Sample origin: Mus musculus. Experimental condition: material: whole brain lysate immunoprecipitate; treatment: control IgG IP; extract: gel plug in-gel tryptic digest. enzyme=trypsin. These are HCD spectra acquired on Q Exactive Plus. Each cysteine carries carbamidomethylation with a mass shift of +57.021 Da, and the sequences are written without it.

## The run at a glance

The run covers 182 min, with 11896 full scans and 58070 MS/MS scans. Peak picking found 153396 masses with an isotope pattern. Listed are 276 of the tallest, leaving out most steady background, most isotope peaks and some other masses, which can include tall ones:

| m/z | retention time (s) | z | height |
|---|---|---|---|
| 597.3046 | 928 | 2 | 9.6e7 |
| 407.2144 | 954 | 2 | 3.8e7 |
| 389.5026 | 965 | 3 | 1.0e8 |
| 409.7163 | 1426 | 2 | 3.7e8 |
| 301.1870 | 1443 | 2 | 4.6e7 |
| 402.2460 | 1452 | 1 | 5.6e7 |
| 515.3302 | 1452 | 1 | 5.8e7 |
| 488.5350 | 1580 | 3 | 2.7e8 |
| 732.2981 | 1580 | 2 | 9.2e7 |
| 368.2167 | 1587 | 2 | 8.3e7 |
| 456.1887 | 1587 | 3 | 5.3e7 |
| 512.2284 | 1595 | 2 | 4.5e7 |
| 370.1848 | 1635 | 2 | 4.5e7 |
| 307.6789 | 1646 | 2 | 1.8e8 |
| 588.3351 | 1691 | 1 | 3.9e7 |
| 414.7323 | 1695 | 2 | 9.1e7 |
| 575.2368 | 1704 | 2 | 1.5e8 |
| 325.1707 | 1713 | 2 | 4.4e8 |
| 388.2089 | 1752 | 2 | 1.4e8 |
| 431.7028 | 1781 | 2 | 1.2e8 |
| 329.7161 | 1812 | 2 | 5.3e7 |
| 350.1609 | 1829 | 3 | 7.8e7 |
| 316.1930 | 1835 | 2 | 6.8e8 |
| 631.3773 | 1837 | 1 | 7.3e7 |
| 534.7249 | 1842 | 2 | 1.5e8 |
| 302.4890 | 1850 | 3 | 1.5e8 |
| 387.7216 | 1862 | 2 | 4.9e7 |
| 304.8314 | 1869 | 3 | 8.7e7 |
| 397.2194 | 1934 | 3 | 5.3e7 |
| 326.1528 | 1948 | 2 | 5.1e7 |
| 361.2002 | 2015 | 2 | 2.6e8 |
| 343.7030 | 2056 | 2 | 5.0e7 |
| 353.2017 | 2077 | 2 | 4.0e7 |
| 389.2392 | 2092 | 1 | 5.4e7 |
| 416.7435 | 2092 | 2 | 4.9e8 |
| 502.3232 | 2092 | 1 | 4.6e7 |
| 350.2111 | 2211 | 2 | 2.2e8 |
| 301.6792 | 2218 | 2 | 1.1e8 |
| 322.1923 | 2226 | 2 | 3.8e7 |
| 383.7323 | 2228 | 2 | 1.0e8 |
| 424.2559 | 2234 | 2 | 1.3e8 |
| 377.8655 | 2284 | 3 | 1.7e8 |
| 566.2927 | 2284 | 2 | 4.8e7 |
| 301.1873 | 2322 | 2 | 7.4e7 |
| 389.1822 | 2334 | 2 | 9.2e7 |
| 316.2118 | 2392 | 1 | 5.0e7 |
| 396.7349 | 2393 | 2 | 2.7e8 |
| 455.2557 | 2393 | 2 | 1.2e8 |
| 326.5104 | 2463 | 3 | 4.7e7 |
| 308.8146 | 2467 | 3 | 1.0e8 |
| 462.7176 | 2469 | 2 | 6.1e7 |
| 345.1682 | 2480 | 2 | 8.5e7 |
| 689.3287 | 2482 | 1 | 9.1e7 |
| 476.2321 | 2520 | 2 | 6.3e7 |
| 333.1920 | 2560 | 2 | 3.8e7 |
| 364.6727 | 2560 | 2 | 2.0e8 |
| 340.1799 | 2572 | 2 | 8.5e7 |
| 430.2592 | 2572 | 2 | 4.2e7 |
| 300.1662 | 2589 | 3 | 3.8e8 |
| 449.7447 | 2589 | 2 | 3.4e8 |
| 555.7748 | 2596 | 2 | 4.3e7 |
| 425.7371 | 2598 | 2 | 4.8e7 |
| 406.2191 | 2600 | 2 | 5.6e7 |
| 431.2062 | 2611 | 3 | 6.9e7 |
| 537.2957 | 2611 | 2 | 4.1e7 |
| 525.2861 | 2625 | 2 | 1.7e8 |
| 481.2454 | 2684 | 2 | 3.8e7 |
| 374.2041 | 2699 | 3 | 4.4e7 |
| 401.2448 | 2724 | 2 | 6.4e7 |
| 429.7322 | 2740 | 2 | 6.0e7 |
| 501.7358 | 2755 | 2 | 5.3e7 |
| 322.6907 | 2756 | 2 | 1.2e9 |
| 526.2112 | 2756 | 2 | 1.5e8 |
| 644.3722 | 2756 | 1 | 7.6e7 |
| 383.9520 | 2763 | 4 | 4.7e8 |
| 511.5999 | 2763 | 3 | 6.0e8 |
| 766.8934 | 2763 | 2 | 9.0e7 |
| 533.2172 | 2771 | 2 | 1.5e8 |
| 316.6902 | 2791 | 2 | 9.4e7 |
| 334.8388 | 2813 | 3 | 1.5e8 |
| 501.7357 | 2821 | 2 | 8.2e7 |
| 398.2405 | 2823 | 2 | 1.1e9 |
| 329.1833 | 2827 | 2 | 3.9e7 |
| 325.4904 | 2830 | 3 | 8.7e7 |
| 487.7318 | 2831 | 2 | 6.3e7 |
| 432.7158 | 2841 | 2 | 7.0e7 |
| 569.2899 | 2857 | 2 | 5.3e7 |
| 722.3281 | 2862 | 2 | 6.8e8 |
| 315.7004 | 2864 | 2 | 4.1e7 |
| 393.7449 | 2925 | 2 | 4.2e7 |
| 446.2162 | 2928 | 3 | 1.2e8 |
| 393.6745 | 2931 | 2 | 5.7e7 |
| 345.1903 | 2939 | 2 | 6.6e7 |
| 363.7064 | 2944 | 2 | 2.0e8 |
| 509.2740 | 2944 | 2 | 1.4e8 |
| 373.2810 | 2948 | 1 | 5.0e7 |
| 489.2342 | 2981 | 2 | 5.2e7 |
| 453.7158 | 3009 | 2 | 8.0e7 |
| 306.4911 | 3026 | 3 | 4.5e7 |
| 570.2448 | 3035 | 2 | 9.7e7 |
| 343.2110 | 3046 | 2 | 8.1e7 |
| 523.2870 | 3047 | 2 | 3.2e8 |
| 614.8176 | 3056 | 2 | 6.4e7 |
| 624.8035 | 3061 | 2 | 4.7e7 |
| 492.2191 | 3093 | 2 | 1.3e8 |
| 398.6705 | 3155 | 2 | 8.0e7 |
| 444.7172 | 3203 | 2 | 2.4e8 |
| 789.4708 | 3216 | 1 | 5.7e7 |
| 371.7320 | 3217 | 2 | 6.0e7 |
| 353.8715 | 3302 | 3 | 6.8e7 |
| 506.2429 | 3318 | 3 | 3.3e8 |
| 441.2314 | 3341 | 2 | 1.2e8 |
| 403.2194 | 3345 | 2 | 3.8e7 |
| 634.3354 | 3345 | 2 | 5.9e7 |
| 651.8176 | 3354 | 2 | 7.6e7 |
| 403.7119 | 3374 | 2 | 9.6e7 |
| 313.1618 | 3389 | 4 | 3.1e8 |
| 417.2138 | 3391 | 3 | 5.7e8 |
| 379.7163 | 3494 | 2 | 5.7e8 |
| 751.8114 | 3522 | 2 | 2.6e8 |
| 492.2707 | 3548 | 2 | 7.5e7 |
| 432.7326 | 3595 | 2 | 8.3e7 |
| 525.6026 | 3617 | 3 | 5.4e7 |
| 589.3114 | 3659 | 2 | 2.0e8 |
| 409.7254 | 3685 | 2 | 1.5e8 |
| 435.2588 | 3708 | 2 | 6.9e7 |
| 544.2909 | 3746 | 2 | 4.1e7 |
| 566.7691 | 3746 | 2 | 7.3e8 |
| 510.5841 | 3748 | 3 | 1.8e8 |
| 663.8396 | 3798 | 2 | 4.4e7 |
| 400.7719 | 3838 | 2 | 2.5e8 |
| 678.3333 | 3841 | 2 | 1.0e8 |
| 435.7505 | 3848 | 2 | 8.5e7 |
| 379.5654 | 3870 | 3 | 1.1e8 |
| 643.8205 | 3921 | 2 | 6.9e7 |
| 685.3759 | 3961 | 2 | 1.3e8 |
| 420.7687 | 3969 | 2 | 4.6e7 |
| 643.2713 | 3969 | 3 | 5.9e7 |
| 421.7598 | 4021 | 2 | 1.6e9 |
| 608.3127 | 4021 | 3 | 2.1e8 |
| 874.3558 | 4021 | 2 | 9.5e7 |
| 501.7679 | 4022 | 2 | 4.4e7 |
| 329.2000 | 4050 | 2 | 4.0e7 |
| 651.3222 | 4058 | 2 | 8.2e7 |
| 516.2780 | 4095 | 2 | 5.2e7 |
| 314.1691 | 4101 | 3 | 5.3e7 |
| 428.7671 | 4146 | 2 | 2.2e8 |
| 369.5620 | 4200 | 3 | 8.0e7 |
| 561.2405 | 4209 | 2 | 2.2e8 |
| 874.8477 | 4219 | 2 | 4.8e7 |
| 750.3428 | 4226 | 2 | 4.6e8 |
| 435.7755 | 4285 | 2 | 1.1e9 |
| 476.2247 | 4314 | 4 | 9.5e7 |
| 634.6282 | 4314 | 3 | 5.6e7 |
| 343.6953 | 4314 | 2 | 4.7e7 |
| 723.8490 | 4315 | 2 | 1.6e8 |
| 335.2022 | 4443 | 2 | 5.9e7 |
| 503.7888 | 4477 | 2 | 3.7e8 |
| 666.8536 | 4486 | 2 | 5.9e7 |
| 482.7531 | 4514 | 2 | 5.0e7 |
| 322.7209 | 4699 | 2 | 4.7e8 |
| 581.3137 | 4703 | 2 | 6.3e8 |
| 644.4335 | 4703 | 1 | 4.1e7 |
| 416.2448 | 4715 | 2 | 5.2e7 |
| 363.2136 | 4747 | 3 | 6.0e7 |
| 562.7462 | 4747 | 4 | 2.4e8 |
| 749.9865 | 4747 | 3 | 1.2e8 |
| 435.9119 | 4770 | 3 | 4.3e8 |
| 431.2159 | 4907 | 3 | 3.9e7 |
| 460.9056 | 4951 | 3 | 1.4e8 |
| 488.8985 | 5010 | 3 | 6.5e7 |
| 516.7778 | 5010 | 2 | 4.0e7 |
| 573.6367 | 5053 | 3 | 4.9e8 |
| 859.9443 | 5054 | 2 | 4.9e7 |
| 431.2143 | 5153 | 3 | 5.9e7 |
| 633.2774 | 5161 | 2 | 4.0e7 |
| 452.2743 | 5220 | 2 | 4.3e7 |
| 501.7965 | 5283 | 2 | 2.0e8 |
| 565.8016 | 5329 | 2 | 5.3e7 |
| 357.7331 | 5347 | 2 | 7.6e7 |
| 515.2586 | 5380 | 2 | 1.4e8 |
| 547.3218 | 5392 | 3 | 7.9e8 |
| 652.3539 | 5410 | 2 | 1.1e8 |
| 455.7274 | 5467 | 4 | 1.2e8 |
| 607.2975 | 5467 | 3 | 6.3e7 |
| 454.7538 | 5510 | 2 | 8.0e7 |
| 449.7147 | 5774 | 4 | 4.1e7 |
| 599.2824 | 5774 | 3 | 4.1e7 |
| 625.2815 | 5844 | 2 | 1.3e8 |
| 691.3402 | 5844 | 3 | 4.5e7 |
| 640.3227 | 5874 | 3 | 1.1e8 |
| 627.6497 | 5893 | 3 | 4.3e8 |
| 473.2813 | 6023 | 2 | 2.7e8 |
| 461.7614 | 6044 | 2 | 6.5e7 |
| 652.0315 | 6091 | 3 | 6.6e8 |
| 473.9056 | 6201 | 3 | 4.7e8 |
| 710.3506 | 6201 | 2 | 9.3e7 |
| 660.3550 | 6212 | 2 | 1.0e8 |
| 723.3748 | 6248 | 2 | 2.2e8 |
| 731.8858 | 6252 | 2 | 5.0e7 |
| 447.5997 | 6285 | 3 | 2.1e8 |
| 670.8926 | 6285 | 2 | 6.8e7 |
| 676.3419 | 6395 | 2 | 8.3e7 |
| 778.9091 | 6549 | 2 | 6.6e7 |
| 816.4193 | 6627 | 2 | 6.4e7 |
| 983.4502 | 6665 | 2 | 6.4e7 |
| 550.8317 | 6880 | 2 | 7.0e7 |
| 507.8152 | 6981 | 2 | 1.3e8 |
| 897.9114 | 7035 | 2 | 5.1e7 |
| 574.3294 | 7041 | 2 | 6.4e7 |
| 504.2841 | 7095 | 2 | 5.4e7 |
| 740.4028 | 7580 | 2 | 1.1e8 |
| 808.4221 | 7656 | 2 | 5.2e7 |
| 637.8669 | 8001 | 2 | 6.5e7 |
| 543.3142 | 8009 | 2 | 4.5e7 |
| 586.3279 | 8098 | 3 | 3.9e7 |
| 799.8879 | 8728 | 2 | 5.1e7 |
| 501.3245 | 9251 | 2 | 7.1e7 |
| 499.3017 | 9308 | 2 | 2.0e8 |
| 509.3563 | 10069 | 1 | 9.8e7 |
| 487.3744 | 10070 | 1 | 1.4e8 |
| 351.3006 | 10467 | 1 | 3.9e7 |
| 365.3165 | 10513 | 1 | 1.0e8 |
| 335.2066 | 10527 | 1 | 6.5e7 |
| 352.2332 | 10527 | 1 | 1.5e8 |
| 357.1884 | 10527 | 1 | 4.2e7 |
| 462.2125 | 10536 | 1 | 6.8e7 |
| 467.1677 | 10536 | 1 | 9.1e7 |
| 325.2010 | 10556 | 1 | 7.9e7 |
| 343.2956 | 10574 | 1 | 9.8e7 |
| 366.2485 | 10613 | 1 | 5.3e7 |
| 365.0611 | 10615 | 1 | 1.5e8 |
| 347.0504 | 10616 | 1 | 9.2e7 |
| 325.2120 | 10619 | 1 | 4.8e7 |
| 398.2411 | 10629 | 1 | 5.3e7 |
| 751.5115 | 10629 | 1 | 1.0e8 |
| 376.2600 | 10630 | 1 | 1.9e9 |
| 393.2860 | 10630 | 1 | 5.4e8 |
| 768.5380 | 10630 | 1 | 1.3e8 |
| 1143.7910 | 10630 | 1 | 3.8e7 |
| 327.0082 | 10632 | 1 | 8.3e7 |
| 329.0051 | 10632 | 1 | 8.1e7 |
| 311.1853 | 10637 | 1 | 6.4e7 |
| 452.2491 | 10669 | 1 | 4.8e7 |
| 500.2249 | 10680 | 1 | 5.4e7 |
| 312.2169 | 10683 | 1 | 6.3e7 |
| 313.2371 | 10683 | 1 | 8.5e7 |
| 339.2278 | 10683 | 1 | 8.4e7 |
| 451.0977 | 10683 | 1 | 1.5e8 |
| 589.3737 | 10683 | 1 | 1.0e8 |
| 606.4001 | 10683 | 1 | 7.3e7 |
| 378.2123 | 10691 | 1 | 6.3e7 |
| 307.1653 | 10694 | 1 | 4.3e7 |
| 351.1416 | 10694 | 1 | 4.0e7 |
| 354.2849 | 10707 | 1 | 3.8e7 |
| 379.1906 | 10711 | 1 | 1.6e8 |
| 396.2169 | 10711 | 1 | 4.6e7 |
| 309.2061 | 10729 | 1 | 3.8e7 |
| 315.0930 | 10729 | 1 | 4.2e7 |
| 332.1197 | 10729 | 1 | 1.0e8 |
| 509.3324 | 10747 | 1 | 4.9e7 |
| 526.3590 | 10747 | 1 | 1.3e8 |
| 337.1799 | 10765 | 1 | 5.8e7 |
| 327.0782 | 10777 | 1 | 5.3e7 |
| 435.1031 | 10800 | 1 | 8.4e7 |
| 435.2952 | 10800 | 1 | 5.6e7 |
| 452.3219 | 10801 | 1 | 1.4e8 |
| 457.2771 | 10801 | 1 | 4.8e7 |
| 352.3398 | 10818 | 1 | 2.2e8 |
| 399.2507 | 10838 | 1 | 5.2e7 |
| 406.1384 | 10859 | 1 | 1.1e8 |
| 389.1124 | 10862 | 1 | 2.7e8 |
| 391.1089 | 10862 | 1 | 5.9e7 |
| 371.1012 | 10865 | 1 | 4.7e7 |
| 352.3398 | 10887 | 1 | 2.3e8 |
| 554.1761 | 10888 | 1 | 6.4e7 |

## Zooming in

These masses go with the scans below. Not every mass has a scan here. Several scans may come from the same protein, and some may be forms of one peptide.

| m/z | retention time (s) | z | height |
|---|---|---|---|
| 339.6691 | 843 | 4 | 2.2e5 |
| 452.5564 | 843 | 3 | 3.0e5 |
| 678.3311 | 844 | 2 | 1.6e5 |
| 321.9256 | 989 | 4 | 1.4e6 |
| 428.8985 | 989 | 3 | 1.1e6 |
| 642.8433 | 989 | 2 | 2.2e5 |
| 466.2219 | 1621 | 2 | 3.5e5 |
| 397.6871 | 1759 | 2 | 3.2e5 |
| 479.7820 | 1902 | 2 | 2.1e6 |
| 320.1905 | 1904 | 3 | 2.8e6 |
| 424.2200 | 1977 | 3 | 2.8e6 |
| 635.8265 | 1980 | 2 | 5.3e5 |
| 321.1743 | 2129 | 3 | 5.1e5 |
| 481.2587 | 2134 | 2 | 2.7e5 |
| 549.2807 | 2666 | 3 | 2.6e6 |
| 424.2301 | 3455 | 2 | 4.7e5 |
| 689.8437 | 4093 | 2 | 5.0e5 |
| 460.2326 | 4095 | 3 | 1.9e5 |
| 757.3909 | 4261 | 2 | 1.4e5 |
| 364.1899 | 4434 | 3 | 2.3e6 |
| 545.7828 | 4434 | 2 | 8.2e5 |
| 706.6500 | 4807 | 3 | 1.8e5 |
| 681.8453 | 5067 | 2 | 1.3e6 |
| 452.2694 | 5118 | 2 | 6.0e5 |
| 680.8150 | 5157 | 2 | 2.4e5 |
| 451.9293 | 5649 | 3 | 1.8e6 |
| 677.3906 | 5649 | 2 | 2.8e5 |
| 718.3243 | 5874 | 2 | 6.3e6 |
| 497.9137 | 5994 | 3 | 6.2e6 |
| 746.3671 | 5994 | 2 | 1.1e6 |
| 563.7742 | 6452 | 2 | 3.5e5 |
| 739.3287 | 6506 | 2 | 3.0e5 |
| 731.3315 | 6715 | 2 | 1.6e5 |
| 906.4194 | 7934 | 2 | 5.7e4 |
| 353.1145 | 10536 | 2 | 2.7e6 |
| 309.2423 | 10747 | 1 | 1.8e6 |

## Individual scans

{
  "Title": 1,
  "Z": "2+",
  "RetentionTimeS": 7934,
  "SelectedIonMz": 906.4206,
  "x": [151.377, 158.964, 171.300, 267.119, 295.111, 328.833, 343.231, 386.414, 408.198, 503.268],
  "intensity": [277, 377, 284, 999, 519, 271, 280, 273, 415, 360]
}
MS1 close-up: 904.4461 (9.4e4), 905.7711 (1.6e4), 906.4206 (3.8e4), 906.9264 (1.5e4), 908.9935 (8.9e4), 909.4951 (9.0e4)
ID: M(+15.99)FLENETWELCPVK
Conf.: fairly confident
Ion assignments: a2 at 267.12, b2 at 295.11, y3 at 343.23, b3 at 408.20, y4 at 503.27

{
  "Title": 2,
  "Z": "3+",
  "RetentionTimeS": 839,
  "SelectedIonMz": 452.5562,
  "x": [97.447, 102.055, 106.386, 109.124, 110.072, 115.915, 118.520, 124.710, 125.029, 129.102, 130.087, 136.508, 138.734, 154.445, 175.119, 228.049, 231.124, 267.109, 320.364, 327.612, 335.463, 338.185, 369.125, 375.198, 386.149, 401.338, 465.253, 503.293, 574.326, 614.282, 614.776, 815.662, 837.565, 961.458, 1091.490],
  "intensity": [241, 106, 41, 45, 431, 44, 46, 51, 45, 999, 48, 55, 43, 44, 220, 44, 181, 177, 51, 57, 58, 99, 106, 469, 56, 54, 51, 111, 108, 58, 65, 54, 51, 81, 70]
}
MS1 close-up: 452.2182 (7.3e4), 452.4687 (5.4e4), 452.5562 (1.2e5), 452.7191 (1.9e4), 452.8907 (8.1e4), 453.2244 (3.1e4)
ID: KHEEEEAKAER
Conf.: confident
Ion assignments: imm E at 102.06, imm H at 110.07, y1 at 175.12, y3 at 375.20, y4 at 503.29, y5 at 574.33, y10 2+ at 614.28, y8 at 961.46

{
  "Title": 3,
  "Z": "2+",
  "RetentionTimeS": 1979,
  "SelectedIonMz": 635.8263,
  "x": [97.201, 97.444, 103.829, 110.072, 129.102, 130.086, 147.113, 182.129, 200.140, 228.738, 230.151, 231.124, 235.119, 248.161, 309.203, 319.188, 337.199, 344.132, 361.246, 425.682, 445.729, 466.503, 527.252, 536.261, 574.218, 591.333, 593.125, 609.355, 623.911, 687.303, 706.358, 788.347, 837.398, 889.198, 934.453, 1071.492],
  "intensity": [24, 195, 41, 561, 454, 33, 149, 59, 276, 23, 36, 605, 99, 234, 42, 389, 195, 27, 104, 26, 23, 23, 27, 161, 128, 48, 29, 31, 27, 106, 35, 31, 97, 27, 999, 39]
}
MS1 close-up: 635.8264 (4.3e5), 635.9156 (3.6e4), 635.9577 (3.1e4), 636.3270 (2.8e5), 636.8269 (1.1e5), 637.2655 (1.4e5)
ID: AKHPMDTEITK
Conf.: confident
Ion assignments: imm H at 110.07, y1-H2O at 129.10, y1-NH3 at 130.09, y1 at 147.11, b2-H2O at 182.13, b2 at 200.14, y2-H2O at 230.15, int HP at 235.12, y2 at 248.16, a3 at 309.20, b3-H2O at 319.19, b3 at 337.20, y3 at 361.25, y9-H2O 2+ at 527.25, y9 2+ at 536.26, int PMDTE at 574.22, y5 at 591.33, int PMDTEI at 687.30, y6 at 706.36, y7 at 837.40, y8 at 934.45

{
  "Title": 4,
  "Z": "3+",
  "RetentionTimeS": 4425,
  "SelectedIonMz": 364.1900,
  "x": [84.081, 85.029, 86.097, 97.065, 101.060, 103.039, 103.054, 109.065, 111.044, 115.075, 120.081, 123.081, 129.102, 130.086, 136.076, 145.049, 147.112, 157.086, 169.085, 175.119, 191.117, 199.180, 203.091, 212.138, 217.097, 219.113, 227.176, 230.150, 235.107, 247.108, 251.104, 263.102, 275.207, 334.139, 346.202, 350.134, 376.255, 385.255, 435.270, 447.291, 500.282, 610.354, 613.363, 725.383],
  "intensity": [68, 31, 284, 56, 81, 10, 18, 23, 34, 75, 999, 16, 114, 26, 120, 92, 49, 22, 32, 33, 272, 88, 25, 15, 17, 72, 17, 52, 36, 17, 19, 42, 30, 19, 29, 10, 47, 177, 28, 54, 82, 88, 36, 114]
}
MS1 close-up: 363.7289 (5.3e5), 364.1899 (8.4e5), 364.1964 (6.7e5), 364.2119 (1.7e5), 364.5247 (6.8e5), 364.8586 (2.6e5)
ID: FAFDYATKK
Conf.: confident
Ion assignments: imm K-NH3 at 84.08, imm F at 120.08, y1-H2O at 129.10, y1-NH3 at 130.09, imm Y at 136.08, y1 at 147.11, a2 at 191.12, int TK-H2O at 212.14, b2 at 219.11, int TK at 230.15, int YA at 235.11, int FD at 263.10, y2 at 275.21, int AFD at 334.14, int DYA at 350.13, y3 at 376.26, y4 at 447.29, y5 at 610.35, y6 at 725.38

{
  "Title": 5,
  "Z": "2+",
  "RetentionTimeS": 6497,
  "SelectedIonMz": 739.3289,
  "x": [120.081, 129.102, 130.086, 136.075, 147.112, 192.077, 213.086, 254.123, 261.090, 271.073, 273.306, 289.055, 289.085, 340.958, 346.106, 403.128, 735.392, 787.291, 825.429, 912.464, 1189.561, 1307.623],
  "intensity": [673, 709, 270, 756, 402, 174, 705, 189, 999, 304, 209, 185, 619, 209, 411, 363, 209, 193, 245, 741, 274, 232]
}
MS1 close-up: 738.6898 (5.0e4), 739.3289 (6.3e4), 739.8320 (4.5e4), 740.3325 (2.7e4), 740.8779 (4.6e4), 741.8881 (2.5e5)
ID: (+26.02)-DM(+15.99)GGYSTTTDFIK
Conf.: fairly confident
Ion assignments: imm F at 120.08, y1-H2O at 129.10, y1-NH3 at 130.09, imm Y at 136.08, y1 at 147.11, a2 at 261.09, b2-H2O at 271.07, b2 at 289.09, b3 at 346.11, b4 at 403.13, y7 at 825.43, y8 at 912.46, y11 at 1189.56

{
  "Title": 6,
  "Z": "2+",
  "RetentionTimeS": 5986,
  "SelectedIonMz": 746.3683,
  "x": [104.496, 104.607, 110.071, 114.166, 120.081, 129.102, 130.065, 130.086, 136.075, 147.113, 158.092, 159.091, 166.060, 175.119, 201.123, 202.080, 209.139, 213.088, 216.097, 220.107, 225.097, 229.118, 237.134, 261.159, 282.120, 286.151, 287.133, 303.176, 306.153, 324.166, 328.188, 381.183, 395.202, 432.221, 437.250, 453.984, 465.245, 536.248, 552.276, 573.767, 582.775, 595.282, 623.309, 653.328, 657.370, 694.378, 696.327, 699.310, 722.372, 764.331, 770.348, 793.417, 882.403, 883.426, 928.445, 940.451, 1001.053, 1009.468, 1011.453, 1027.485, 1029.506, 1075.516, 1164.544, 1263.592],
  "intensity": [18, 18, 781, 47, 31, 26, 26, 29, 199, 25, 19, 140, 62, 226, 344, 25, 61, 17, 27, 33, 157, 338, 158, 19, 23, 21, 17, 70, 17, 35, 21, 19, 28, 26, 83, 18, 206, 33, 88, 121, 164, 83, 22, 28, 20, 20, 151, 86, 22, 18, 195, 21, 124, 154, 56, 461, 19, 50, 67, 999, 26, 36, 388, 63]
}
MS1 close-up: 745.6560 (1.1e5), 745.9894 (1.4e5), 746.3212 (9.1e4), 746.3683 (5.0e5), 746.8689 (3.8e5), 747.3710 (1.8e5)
ID: DIVHSGLAYTMER
Conf.: confident
Ion assignments: imm H at 110.07, imm Y at 136.08, y1-NH3 at 158.09, y1 at 175.12, a2 at 201.12, int VH-CO at 209.14, int HS at 225.10, b2 at 229.12, int VH at 237.13, int HSG at 282.12, y2-H2O at 286.15, y2-NH3 at 287.13, int VHS-H2O at 306.15, int VHS at 324.17, b3 at 328.19, int HSGL at 395.20, a4 at 437.25, b4 at 465.25, y4 at 536.25, b5 at 552.28, y10-H2O 2+ at 573.77, y10 2+ at 582.78, y11-H2O 2+ at 623.31, y5 at 699.31, y6 at 770.35, b8 at 793.42, y7 at 883.43, y8 at 940.45, y9-H2O at 1009.47, y9 at 1027.49, y10 at 1164.54

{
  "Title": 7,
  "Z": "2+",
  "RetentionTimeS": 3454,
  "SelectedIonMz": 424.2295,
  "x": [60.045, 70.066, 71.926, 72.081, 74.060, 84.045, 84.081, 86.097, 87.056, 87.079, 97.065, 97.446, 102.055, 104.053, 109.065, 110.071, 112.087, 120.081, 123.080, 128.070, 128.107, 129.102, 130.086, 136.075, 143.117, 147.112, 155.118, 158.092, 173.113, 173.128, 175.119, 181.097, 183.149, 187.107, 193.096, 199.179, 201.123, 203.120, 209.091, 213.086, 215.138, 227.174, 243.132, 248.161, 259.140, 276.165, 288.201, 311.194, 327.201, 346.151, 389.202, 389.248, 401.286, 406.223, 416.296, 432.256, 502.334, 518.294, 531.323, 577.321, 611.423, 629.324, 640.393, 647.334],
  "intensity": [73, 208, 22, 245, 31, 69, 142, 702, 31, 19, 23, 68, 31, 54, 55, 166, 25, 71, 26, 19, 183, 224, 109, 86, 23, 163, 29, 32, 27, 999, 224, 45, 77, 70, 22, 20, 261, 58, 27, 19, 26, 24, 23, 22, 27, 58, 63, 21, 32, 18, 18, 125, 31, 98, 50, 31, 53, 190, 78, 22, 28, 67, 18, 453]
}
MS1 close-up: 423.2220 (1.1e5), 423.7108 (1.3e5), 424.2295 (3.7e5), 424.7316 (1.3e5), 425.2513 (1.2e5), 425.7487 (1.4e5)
ID: SLEELTR
Conf.: confident
Ion assignments: a1 at 60.05, imm T at 74.06, imm E-H2O at 84.05, imm L/I at 86.10, imm E at 102.06, imm R-NH3 at 112.09, y1-NH3 at 158.09, a2 at 173.13, y1 at 175.12, b2 at 201.12, int LT at 215.14, int LE at 243.13, y2-NH3 at 259.14, y2 at 276.17, y3 at 389.25, y4 at 518.29, y5-H2O at 629.32, y5 at 647.33

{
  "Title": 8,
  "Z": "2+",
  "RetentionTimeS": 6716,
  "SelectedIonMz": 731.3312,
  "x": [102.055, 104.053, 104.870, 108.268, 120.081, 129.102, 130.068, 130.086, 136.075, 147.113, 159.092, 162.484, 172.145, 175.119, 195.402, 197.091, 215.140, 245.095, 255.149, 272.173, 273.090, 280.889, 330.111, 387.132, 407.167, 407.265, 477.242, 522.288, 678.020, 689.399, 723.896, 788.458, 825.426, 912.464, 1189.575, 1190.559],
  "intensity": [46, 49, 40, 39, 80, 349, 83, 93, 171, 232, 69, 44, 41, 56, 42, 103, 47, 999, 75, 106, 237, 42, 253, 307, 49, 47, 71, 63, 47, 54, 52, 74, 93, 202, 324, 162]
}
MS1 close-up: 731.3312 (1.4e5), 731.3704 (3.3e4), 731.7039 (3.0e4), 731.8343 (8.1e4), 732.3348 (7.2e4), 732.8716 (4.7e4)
Against scan 5, the neutral mass is about 16.00 Da lighter. The peaks in common include scan 5's y1, y7, y8 and y11. Moved by the same mass: scan 5's b2 to 273.09, b3 to 330.11, b4 to 387.13.
ID: (+26.02)-DMGGYSTTTDFIK
Conf.: fairly confident
Ion assignments: imm M at 104.05, imm F at 120.08, y1-H2O at 129.10, y1-NH3 at 130.09, imm Y at 136.08, y1 at 147.11, a2 at 245.10, b2 at 273.09, b3 at 330.11, b4 at 387.13, y3 at 407.27, y4 at 522.29, y7 at 825.43, y8 at 912.46, y11 at 1189.58

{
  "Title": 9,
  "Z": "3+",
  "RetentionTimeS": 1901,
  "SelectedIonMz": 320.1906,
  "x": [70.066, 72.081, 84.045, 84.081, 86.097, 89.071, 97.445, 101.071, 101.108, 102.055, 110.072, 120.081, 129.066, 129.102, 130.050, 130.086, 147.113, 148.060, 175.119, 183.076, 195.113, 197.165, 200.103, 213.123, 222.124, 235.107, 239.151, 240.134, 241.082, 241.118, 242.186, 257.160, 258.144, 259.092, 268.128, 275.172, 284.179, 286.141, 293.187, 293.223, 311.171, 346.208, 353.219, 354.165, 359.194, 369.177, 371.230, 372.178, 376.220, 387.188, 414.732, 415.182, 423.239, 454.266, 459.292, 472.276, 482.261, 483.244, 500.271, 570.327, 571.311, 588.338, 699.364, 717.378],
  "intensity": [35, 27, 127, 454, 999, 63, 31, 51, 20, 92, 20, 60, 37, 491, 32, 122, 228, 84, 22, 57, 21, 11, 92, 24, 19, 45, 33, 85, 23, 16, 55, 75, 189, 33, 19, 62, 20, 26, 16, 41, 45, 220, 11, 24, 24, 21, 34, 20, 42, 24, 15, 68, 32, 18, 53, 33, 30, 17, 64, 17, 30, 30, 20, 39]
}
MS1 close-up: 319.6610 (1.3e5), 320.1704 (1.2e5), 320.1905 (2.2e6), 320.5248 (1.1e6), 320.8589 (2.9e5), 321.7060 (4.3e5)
ID: LKEELAQK
Conf.: confident
Ion assignments: imm E-H2O at 84.05, imm K-NH3 at 84.08, imm L/I at 86.10, imm Q at 101.07, imm K at 101.11, imm E at 102.06, y1-H2O at 129.10, y1-NH3 at 130.09, y1 at 147.11, int AQ at 200.10, int EE-H2O at 241.08, b2 at 242.19, y2-H2O at 257.16, y2-NH3 at 258.14, int EE at 259.09, y2 at 275.17, y3 at 346.21, b3-H2O at 353.22, int EEL-H2O at 354.17, y6 2+ at 359.19, int KEE-H2O at 369.18, b3 at 371.23, int EEL at 372.18, int KEE at 387.19, y7-NH3 2+ at 414.73, y7 2+ at 423.24, y4 at 459.29, a4 at 472.28, b4-H2O at 482.26, b4-NH3 at 483.24, b4 at 500.27, y5-H2O at 570.33, y5-NH3 at 571.31, y5 at 588.34, y6-H2O at 699.36, y6 at 717.38

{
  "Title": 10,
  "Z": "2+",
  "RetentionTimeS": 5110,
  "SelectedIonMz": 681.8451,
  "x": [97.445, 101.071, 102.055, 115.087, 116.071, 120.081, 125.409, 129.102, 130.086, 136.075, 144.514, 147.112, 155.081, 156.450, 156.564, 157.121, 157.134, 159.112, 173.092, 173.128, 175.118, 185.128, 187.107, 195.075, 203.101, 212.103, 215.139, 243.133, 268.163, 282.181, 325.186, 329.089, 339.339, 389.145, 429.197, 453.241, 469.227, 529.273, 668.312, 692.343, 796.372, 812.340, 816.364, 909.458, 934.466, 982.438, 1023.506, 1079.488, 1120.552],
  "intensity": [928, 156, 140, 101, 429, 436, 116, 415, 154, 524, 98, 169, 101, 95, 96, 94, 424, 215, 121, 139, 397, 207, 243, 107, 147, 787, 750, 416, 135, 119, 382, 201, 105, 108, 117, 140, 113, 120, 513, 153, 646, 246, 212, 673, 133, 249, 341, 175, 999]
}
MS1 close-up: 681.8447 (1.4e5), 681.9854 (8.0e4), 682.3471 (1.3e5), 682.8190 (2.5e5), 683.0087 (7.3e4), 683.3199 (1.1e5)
ID: LEPNLQAQMYR
Conf.: confident
Ion assignments: imm Q at 101.07, imm E at 102.06, imm Y at 136.08, y1 at 175.12, a2 at 215.14, b2 at 243.13, int PNL at 325.19, int PNLQ at 453.24, y3 at 469.23, y5 at 668.31, y6 at 796.37, y7 at 909.46, y8 at 1023.51, y9 at 1120.55

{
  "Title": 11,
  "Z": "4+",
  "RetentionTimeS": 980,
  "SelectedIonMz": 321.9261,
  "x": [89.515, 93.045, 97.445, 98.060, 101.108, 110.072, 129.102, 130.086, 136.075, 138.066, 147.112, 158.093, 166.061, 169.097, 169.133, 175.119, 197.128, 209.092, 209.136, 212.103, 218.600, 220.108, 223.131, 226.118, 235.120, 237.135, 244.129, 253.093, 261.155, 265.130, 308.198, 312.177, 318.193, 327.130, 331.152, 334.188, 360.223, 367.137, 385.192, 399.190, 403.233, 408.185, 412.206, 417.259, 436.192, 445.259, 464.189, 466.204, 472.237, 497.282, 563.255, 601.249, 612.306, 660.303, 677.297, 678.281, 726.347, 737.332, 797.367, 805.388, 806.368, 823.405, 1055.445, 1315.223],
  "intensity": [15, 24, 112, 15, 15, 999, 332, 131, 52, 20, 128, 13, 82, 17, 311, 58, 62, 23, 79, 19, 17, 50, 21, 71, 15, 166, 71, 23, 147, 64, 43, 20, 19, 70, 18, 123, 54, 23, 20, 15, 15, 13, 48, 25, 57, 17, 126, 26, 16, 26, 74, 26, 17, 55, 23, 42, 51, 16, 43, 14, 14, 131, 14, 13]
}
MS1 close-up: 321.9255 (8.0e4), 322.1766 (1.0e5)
ID: KPVHPNDHVNK
Conf.: confident
Ion assignments: a1 at 101.11, imm H at 110.07, y1-H2O at 129.10, y1-NH3 at 130.09, y1 at 147.11, int PV-CO at 169.13, int PV at 197.13, int PN at 212.10, b4-NH3 2+ at 223.13, int HP at 235.12, int VH at 237.14, y2-NH3 at 244.13, int DH at 253.09, y2 at 261.16, b3-NH3 at 308.20, int PND at 327.13, int PVH at 334.19, y3 at 360.22, int NDH at 367.14, y7 2+ at 412.21, b4-NH3 at 445.26, int HPND at 464.19, int NDHV at 466.20, y4 at 497.28, int PNDHV at 563.26, y5 at 612.31, int PNDHVN at 677.30, y6 at 726.35, y7-H2O at 805.39, y7 at 823.41

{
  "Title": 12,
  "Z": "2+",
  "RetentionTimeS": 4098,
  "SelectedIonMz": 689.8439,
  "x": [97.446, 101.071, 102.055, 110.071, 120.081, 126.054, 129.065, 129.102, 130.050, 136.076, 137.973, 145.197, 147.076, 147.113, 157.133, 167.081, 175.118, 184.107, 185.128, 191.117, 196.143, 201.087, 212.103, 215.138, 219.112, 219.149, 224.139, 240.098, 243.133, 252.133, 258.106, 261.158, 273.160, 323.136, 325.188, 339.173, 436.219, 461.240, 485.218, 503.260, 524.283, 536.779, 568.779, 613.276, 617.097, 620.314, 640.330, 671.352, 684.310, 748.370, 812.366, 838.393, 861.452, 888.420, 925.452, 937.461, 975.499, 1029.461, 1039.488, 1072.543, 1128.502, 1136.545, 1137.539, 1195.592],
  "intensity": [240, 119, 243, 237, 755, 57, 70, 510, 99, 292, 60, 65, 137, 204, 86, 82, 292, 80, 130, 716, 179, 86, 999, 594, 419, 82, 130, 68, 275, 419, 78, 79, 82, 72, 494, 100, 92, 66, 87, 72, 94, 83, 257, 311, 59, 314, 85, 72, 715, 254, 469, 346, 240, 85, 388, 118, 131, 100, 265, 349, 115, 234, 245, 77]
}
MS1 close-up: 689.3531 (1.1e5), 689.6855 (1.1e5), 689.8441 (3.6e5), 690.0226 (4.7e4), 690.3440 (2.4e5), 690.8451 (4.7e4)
Compared with scan 10, the neutral mass is about 16.00 Da heavier. Shared peaks include that scan's b2 and y1. Moved by the same mass: scan 10's y3 to 485.22, y5 to 684.31, y6 to 812.37, y7 to 925.45, y8 to 1039.49.
ID: LEPNLQAQM(+15.99)YR
Conf.: confident
Ion assignments: imm Q at 101.07, imm E at 102.06, imm Y at 136.08, y1 at 175.12, a2 at 215.14, b2 at 243.13, int PNL at 325.19, b4-H2O at 436.22, y3 at 485.22, int PNLQA at 524.28, y9-CH4SO 2+ at 536.78, y9 2+ at 568.78, y4 at 613.28, y5-CH4SO at 620.31, y5 at 684.31, y6-CH4SO at 748.37, y6 at 812.37, y7-CH4SO at 861.45, y7 at 925.45, y8-CH4SO at 975.50, y8 at 1039.49, y9-CH4SO at 1072.54, y9 at 1136.55, y9 isotope at 1137.54

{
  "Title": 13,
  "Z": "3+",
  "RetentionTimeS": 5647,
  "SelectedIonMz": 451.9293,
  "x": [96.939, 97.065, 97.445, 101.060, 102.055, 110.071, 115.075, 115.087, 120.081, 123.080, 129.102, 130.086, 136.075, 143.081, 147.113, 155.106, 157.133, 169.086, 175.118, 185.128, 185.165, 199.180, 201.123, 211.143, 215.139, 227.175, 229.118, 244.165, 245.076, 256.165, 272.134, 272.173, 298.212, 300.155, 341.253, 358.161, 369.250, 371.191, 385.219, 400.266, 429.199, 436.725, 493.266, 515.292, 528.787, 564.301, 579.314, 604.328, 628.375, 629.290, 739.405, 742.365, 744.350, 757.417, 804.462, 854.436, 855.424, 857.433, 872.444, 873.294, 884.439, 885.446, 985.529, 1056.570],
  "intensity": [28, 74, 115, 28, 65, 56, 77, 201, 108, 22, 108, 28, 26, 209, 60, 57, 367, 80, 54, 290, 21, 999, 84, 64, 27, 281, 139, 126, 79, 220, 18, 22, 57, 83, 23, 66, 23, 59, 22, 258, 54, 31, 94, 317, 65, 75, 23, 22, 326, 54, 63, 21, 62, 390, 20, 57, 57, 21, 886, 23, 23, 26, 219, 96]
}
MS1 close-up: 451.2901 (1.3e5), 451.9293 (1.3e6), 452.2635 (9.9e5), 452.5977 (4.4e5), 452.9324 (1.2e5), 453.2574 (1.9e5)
ID: LLAAIDEIDRPK
Conf.: confident
Ion assignments: imm E at 102.06, int AA-CO at 115.09, y1-H2O at 129.10, y1-NH3 at 130.09, int AA at 143.08, y1 at 147.11, int LA-CO at 157.13, int LA at 185.13, a2 at 199.18, int ID-CO at 201.12, b2 at 227.18, int ID at 229.12, y2 at 244.17, int DE at 245.08, int LAA at 256.17, int DR at 272.13, b3 at 298.21, int AID at 300.16, a4 at 341.25, int IDE at 358.16, b4 at 369.25, int AAID at 371.19, int IDR at 385.22, y3 at 400.27, int AIDE at 429.20, y7 2+ at 436.73, y8 2+ at 493.27, y4 at 515.29, y9 2+ at 528.79, y10 2+ at 564.30, b11 2+ at 604.33, y5 at 628.38, y6-H2O at 739.41, y6 at 757.42, y7-H2O at 854.44, y7-NH3 at 855.42, y7 at 872.44, y8 at 985.53, y9 at 1056.57

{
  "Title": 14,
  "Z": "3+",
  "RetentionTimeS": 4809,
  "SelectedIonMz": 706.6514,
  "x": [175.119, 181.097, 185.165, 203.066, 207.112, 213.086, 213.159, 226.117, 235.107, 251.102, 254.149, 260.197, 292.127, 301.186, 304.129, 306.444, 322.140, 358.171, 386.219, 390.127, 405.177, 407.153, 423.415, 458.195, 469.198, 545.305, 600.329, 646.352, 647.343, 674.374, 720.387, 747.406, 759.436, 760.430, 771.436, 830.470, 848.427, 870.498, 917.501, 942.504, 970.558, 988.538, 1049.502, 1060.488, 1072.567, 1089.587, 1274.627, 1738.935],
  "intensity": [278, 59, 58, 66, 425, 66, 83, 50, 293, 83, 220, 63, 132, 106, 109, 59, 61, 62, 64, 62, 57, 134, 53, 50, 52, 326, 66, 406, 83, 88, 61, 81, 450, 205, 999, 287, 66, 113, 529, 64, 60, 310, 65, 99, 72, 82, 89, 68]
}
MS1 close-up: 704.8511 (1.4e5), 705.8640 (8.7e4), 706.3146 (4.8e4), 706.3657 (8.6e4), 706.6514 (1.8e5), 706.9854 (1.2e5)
ID: SAYQDYDSDSDVPEELKR with an M+1 precursor
Conf.: fairly confident
Ion assignments: y1 at 175.12, b3-H2O at 304.13, b3 at 322.14, y6 2+ at 386.22, int YQD at 407.15, y5 at 674.37, y6 at 771.44, y7 at 870.50, y9 at 1072.57, y11 at 1274.63

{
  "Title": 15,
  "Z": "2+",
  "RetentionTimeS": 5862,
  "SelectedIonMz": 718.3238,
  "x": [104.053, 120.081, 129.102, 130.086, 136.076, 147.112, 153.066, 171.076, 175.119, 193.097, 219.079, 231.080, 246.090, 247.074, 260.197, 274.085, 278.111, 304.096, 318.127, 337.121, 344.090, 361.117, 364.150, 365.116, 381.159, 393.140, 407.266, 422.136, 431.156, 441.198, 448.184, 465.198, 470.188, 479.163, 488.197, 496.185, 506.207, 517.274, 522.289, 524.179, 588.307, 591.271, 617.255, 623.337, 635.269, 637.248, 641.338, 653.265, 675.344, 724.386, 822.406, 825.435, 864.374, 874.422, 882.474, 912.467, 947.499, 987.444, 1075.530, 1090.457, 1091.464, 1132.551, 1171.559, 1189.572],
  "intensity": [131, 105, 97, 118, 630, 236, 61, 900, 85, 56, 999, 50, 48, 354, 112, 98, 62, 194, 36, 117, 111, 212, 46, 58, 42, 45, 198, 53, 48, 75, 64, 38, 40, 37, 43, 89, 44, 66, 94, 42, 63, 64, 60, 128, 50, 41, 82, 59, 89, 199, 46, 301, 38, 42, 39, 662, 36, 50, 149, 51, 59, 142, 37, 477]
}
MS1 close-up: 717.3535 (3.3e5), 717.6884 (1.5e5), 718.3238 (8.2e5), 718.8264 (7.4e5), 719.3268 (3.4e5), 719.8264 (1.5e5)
Relative to scan 8, this peptide measures about 26.01 Da lighter. Shared peaks include scan 8's y1, y3, y4, y7, y8 and y11. Shifted by that mass: that scan's b2 to 247.07, b3 to 304.10, b4 to 361.12.
ID: DMGGYSTTTDFIK
Conf.: confident
Ion assignments: imm M at 104.05, imm F at 120.08, y1-H2O at 129.10, y1-NH3 at 130.09, imm Y at 136.08, y1 at 147.11, a2 at 219.08, int MGG at 246.09, b2 at 247.07, y2 at 260.20, int GGY at 278.11, b3 at 304.10, int TTD at 318.13, b4 at 361.12, int TDF at 364.15, y3 at 407.27, int TTDF at 465.20, a5 at 496.19, y4 at 522.29, b5 at 524.18, y5 at 623.34, y6 at 724.39, y7 at 825.44, y8 at 912.47, y9 at 1075.53, y10 at 1132.55, y11-H2O at 1171.56, y11 at 1189.57

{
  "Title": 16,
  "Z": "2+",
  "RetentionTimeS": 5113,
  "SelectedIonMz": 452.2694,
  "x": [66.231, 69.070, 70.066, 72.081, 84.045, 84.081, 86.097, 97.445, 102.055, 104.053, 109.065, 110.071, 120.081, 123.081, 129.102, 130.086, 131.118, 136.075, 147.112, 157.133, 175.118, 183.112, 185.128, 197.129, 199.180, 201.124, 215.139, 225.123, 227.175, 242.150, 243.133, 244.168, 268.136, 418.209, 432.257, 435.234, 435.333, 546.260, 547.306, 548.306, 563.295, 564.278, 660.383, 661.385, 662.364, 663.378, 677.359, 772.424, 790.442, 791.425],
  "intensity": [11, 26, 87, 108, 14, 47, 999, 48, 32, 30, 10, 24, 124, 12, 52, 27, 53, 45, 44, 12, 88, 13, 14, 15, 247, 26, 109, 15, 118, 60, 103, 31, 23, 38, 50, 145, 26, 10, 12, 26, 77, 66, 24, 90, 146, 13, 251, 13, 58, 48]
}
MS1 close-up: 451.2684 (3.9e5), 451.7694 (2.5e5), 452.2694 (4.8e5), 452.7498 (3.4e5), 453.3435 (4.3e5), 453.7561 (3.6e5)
ID: ILLEPYR
Conf.: fairly confident
Ion assignments: imm P at 70.07, imm E-H2O at 84.05, imm L/I at 86.10, imm E at 102.06, imm Y at 136.08, y1 at 175.12, a2 at 199.18, int LE-CO at 215.14, int LE-H2O at 225.12, b2 at 227.18, int LE at 243.13, y3-NH3 at 418.21, y3 at 435.23, y4-H2O at 546.26, y4 at 564.28, y5 at 677.36, y6 at 790.44

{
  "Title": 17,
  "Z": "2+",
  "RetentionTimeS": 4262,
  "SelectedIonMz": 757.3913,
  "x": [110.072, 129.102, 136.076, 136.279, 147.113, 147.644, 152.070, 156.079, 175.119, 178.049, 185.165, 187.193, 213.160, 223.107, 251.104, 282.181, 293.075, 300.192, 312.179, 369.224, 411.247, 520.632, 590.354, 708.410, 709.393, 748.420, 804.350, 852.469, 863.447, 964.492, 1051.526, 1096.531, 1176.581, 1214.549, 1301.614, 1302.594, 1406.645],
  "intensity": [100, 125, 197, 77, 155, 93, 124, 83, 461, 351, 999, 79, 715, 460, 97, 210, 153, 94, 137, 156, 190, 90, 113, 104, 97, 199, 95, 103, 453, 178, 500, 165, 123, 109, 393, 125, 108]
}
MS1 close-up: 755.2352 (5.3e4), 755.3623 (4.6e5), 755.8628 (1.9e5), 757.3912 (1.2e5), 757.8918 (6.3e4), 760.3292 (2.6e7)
ID: LVSYSTN(+0.98)GTTSALAK
Conf.: confident
Ion assignments: y1-H2O at 129.10, imm Y at 136.08, y1 at 147.11, a2 at 185.17, b2 at 213.16, int SY-CO at 223.11, int SY at 251.10, b3-H2O at 282.18, b3 at 300.19, y6 at 590.35, y8 at 748.42, y9 at 863.45, y10 at 964.49, y11 at 1051.53, y13 at 1301.61

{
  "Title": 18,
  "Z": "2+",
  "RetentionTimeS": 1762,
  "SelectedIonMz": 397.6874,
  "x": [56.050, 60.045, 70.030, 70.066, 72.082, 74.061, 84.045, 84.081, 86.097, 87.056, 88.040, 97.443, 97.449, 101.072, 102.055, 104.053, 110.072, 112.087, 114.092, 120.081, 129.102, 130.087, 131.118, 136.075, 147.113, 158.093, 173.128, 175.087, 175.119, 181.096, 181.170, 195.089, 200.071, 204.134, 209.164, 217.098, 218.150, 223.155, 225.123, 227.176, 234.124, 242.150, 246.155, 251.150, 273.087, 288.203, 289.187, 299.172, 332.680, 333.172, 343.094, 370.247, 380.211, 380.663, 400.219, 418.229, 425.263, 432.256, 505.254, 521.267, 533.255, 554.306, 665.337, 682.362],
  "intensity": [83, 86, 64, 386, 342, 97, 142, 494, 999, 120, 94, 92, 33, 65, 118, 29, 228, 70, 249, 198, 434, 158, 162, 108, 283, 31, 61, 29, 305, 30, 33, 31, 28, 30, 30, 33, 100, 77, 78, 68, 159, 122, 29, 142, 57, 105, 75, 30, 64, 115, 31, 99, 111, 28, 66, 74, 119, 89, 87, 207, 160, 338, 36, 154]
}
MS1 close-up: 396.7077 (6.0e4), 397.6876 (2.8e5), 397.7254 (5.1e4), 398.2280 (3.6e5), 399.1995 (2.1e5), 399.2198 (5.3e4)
ID: NFDEAAK
Conf.: confident
Ion assignments: imm E-H2O at 84.05, imm K-NH3 at 84.08, a1 at 87.06, imm D at 88.04, imm E at 102.06, imm F at 120.08, y1-H2O at 129.10, y1-NH3 at 130.09, y1 at 147.11, y2 at 218.15, a2 at 234.12, y3 at 289.19, y4-H2O at 400.22, y4 at 418.23, y5 at 533.26

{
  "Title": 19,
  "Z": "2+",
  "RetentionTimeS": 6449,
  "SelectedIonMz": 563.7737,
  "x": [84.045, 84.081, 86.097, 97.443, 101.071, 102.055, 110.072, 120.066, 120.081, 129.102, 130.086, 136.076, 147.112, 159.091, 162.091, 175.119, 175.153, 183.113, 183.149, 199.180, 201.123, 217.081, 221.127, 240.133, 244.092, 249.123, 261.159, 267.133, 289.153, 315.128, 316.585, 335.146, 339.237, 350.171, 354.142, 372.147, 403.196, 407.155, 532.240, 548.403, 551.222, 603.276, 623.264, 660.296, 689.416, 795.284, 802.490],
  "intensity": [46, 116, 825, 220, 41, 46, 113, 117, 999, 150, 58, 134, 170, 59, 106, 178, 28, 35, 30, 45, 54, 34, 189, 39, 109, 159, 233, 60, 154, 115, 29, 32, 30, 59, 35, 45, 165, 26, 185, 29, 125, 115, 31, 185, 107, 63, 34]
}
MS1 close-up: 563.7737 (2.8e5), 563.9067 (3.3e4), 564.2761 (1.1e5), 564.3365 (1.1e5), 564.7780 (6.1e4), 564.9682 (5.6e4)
ID: (+26.02)-VYNEAGVTFT
Conf.: fairly confident
Ion assignments: imm E-H2O at 84.05, y1-H2O at 102.06, y1 at 120.07, imm F at 120.08, imm Y at 136.08, int VT-H2O at 183.11, int VT at 201.12, int NE at 244.09, y2-H2O at 249.12, a2 at 261.16, y2 at 267.13, b2 at 289.15, int NEA at 315.13, y3-H2O at 350.17, b3 at 403.20, int YNE at 407.16, b4 at 532.24, b5 at 603.28, b6 at 660.30

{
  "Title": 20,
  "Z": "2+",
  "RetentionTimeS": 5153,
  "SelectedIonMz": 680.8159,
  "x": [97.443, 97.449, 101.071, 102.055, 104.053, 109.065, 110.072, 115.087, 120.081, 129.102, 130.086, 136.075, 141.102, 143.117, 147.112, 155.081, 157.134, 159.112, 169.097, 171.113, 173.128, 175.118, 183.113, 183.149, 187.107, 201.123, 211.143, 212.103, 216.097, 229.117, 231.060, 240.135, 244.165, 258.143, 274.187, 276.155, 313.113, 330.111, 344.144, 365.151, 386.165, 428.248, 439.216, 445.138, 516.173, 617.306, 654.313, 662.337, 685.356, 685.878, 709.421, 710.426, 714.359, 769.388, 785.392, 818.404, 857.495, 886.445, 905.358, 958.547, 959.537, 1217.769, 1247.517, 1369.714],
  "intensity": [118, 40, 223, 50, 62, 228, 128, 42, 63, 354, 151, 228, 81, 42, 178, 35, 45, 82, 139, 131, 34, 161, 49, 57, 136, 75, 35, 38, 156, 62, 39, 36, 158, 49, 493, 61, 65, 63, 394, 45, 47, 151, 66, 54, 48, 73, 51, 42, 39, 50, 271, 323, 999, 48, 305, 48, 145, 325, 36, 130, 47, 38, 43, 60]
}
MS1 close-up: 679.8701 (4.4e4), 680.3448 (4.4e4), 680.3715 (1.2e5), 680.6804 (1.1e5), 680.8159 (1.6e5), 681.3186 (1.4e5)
ID: IDDMTAPPMDVR
Conf.: confident
Ion assignments: imm M at 104.05, y1 at 175.12, a2 at 201.12, b2 at 229.12, y2 at 274.19, b3 at 344.14, y5 at 617.31, y6 at 714.36, y7 at 785.39, y8 at 886.45

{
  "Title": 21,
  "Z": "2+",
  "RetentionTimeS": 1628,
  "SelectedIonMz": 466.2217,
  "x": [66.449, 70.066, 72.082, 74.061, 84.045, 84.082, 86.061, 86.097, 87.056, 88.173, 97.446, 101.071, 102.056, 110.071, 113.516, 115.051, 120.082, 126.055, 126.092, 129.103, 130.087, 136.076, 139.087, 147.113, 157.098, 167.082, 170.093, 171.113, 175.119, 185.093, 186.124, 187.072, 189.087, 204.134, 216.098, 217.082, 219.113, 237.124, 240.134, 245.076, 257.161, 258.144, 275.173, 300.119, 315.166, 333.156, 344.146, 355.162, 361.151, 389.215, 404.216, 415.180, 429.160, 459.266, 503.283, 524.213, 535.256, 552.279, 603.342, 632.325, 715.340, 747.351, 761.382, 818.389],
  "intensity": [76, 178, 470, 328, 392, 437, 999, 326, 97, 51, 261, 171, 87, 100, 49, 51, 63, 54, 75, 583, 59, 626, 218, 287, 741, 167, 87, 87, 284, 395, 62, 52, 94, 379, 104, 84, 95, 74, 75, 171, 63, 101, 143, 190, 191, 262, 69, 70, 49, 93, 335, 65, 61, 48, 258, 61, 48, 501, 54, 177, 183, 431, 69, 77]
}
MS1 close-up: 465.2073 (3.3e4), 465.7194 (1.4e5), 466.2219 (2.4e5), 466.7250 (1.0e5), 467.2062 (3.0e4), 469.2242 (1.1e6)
ID: (+42.01)-AADEVAEGK
Conf.: leaning
Ion assignments: imm V at 72.08, imm E-H2O at 84.05, imm K-NH3 at 84.08, a1 at 86.06, imm E at 102.06, y1-H2O at 129.10, y1-NH3 at 130.09, y1 at 147.11, a2 at 157.10, b2-H2O at 167.08, int VA at 171.11, b2 at 185.09, y2-H2O at 186.12, int AD at 187.07, y2 at 204.13, int DE-CO at 217.08, int DE at 245.08, b3 at 300.12, y3-H2O at 315.17, int DEV at 344.15, y4 at 404.22, int ADEV at 415.18, b4 at 429.16, y5 at 503.28, y6 at 632.33, y7 at 747.35, y8 at 818.39

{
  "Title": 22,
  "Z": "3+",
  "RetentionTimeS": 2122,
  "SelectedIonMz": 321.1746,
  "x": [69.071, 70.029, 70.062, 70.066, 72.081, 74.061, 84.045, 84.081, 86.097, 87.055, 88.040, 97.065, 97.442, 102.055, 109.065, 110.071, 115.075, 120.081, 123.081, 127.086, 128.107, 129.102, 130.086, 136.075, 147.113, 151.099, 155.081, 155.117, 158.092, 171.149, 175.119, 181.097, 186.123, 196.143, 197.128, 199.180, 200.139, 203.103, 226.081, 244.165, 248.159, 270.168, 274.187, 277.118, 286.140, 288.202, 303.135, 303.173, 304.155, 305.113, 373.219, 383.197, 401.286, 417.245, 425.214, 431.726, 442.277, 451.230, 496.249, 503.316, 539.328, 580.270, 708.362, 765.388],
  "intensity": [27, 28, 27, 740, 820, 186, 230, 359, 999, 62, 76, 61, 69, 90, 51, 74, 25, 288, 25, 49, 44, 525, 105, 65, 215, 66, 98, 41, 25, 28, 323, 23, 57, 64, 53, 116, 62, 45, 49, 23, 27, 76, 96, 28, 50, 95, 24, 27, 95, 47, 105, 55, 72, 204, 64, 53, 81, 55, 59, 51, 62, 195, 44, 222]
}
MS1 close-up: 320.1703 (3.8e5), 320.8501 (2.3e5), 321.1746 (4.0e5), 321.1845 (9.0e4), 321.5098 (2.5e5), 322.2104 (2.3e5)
ID: VPGKEEFR
Conf.: confident
Ion assignments: imm P at 70.07, imm V at 72.08, imm E-H2O at 84.05, imm K-NH3 at 84.08, imm E at 102.06, imm F at 120.08, y1-NH3 at 158.09, y1 at 175.12, b2 at 197.13, y6 2+ at 383.20, y7 2+ at 431.73, y3 at 451.23, y4 at 580.27, y5 at 708.36, y6 at 765.39

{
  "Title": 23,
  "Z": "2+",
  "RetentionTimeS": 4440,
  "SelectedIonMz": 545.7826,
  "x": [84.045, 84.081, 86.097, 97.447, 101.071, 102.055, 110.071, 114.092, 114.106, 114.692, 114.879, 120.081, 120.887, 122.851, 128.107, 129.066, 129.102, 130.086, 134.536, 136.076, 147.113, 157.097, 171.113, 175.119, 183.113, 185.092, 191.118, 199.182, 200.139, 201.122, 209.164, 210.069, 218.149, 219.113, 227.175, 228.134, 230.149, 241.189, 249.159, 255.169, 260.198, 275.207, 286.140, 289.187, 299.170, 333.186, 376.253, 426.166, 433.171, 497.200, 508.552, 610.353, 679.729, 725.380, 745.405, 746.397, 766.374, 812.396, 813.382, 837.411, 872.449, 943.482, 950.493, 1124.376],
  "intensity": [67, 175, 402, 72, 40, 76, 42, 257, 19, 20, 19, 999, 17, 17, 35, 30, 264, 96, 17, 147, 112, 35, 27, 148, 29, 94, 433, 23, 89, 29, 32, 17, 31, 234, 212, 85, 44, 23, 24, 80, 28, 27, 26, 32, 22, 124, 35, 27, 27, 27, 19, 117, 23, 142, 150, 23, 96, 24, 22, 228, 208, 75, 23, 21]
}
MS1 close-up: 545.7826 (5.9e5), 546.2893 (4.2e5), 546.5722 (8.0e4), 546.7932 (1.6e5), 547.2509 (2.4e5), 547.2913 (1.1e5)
The same neutral mass as scan 4, at another charge and at about the same time. Shared peaks include scan 4's b2, y1, y2, y3, y5 and y6.
ID: FAFDYATKK
Conf.: confident
Ion assignments: imm K-NH3 at 84.08, imm F at 120.08, y1-H2O at 129.10, y1-NH3 at 130.09, imm Y at 136.08, y1 at 147.11, a2 at 191.12, b2 at 219.11, int TK at 230.15, y2 at 275.21, y3 at 376.25, int FDY at 426.17, int AFDY at 497.20, y5 at 610.35, y6 at 725.38, y7 at 872.45, y8 at 943.48

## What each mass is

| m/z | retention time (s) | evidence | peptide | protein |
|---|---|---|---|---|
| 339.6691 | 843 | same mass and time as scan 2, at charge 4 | KHEEEEAKAER | Psma4 |
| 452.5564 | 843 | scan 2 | KHEEEEAKAER | Psma4 |
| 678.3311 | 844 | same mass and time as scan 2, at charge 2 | KHEEEEAKAER | Psma4 |
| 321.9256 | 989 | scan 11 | KPVHPNDHVNK | Fh |
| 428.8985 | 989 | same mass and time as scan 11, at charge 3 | KPVHPNDHVNK | Fh |
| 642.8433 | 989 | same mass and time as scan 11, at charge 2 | KPVHPNDHVNK | Fh |
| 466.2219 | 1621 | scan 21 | (+42.01)-AADEVAEGK (uncertain) | Fh, if the peptide is right |
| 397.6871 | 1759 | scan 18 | NFDEAAK | Coa7 |
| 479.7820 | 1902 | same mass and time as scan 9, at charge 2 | LKEELAQK | Coro2b |
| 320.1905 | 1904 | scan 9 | LKEELAQK | Coro2b |
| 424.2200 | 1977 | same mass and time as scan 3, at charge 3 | AKHPMDTEITK | Ap2a2 |
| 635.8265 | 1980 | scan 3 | AKHPMDTEITK | Ap2a2 |
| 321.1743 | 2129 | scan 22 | VPGKEEFR | Vps50 |
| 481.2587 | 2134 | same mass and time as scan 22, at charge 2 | VPGKEEFR | Vps50 |
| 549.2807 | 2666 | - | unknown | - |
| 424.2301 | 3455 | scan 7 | SLEELTR | Lpcat4 (or a close relative) |
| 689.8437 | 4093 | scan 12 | LEPNLQAQM(+15.99)YR | Ap2a2 |
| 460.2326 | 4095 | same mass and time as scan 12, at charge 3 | LEPNLQAQM(+15.99)YR | Ap2a2 |
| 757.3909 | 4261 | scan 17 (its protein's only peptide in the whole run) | LVSYSTN(+0.98)GTTSALAK | Sarm1 (rests on one peptide) |
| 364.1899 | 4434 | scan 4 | FAFDYATKK | Idh3b |
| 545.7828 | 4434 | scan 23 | FAFDYATKK | Idh3b |
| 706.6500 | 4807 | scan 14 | SAYQDYDSDSDVPEELKR with an M+1 precursor | Vps50 |
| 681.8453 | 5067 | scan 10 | LEPNLQAQMYR | Ap2a2 |
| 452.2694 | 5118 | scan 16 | ILLEPYR | Ggps1 |
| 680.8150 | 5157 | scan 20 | IDDMTAPPMDVR | Rpa2 |
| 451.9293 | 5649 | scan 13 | LLAAIDEIDRPK | Vps50 |
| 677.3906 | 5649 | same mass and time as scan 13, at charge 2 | LLAAIDEIDRPK | Vps50 |
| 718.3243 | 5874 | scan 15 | DMGGYSTTTDFIK | Idh3b |
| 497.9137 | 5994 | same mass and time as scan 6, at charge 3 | DIVHSGLAYTMER | Glud1 |
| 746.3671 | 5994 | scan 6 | DIVHSGLAYTMER | Glud1 |
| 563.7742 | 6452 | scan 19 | (+26.02)-VYNEAGVTFT | Glud1 |
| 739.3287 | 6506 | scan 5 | (+26.02)-DM(+15.99)GGYSTTTDFIK | Idh3b |
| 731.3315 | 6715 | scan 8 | (+26.02)-DMGGYSTTTDFIK | Idh3b |
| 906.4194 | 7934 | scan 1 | M(+15.99)FLENETWELCPVK | Vps50 |
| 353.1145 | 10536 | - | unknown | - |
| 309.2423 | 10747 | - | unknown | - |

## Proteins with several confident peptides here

- Scans 1, 13, 14 and 22: 4 peptides of Syndetin (Vps50, Q8CI71). These scans cover residues 31-38, 462-475, 552-569 and 952-963 of its 964 residues.
- Scans 3, 10 and 12: 2 peptides of AP-2 complex subunit alpha-2 (Ap2a2, P17427). These scans cover residues 856-866 and 906-916 of its 938 residues.
- Scans 4, 5, 8, 15 and 23: 2 peptides of Isocitrate dehydrogenase [NAD] subunit, mitochondrial (Idh3b, Q91VA7). These scans cover residues 199-207 and 361-373 of its 384 residues.
- Scans 6 and 19: 2 peptides of Glutamate dehydrogenase 1, mitochondrial (Glud1, P26443). These scans cover residues 504-516 and 549-558 of its 558 residues.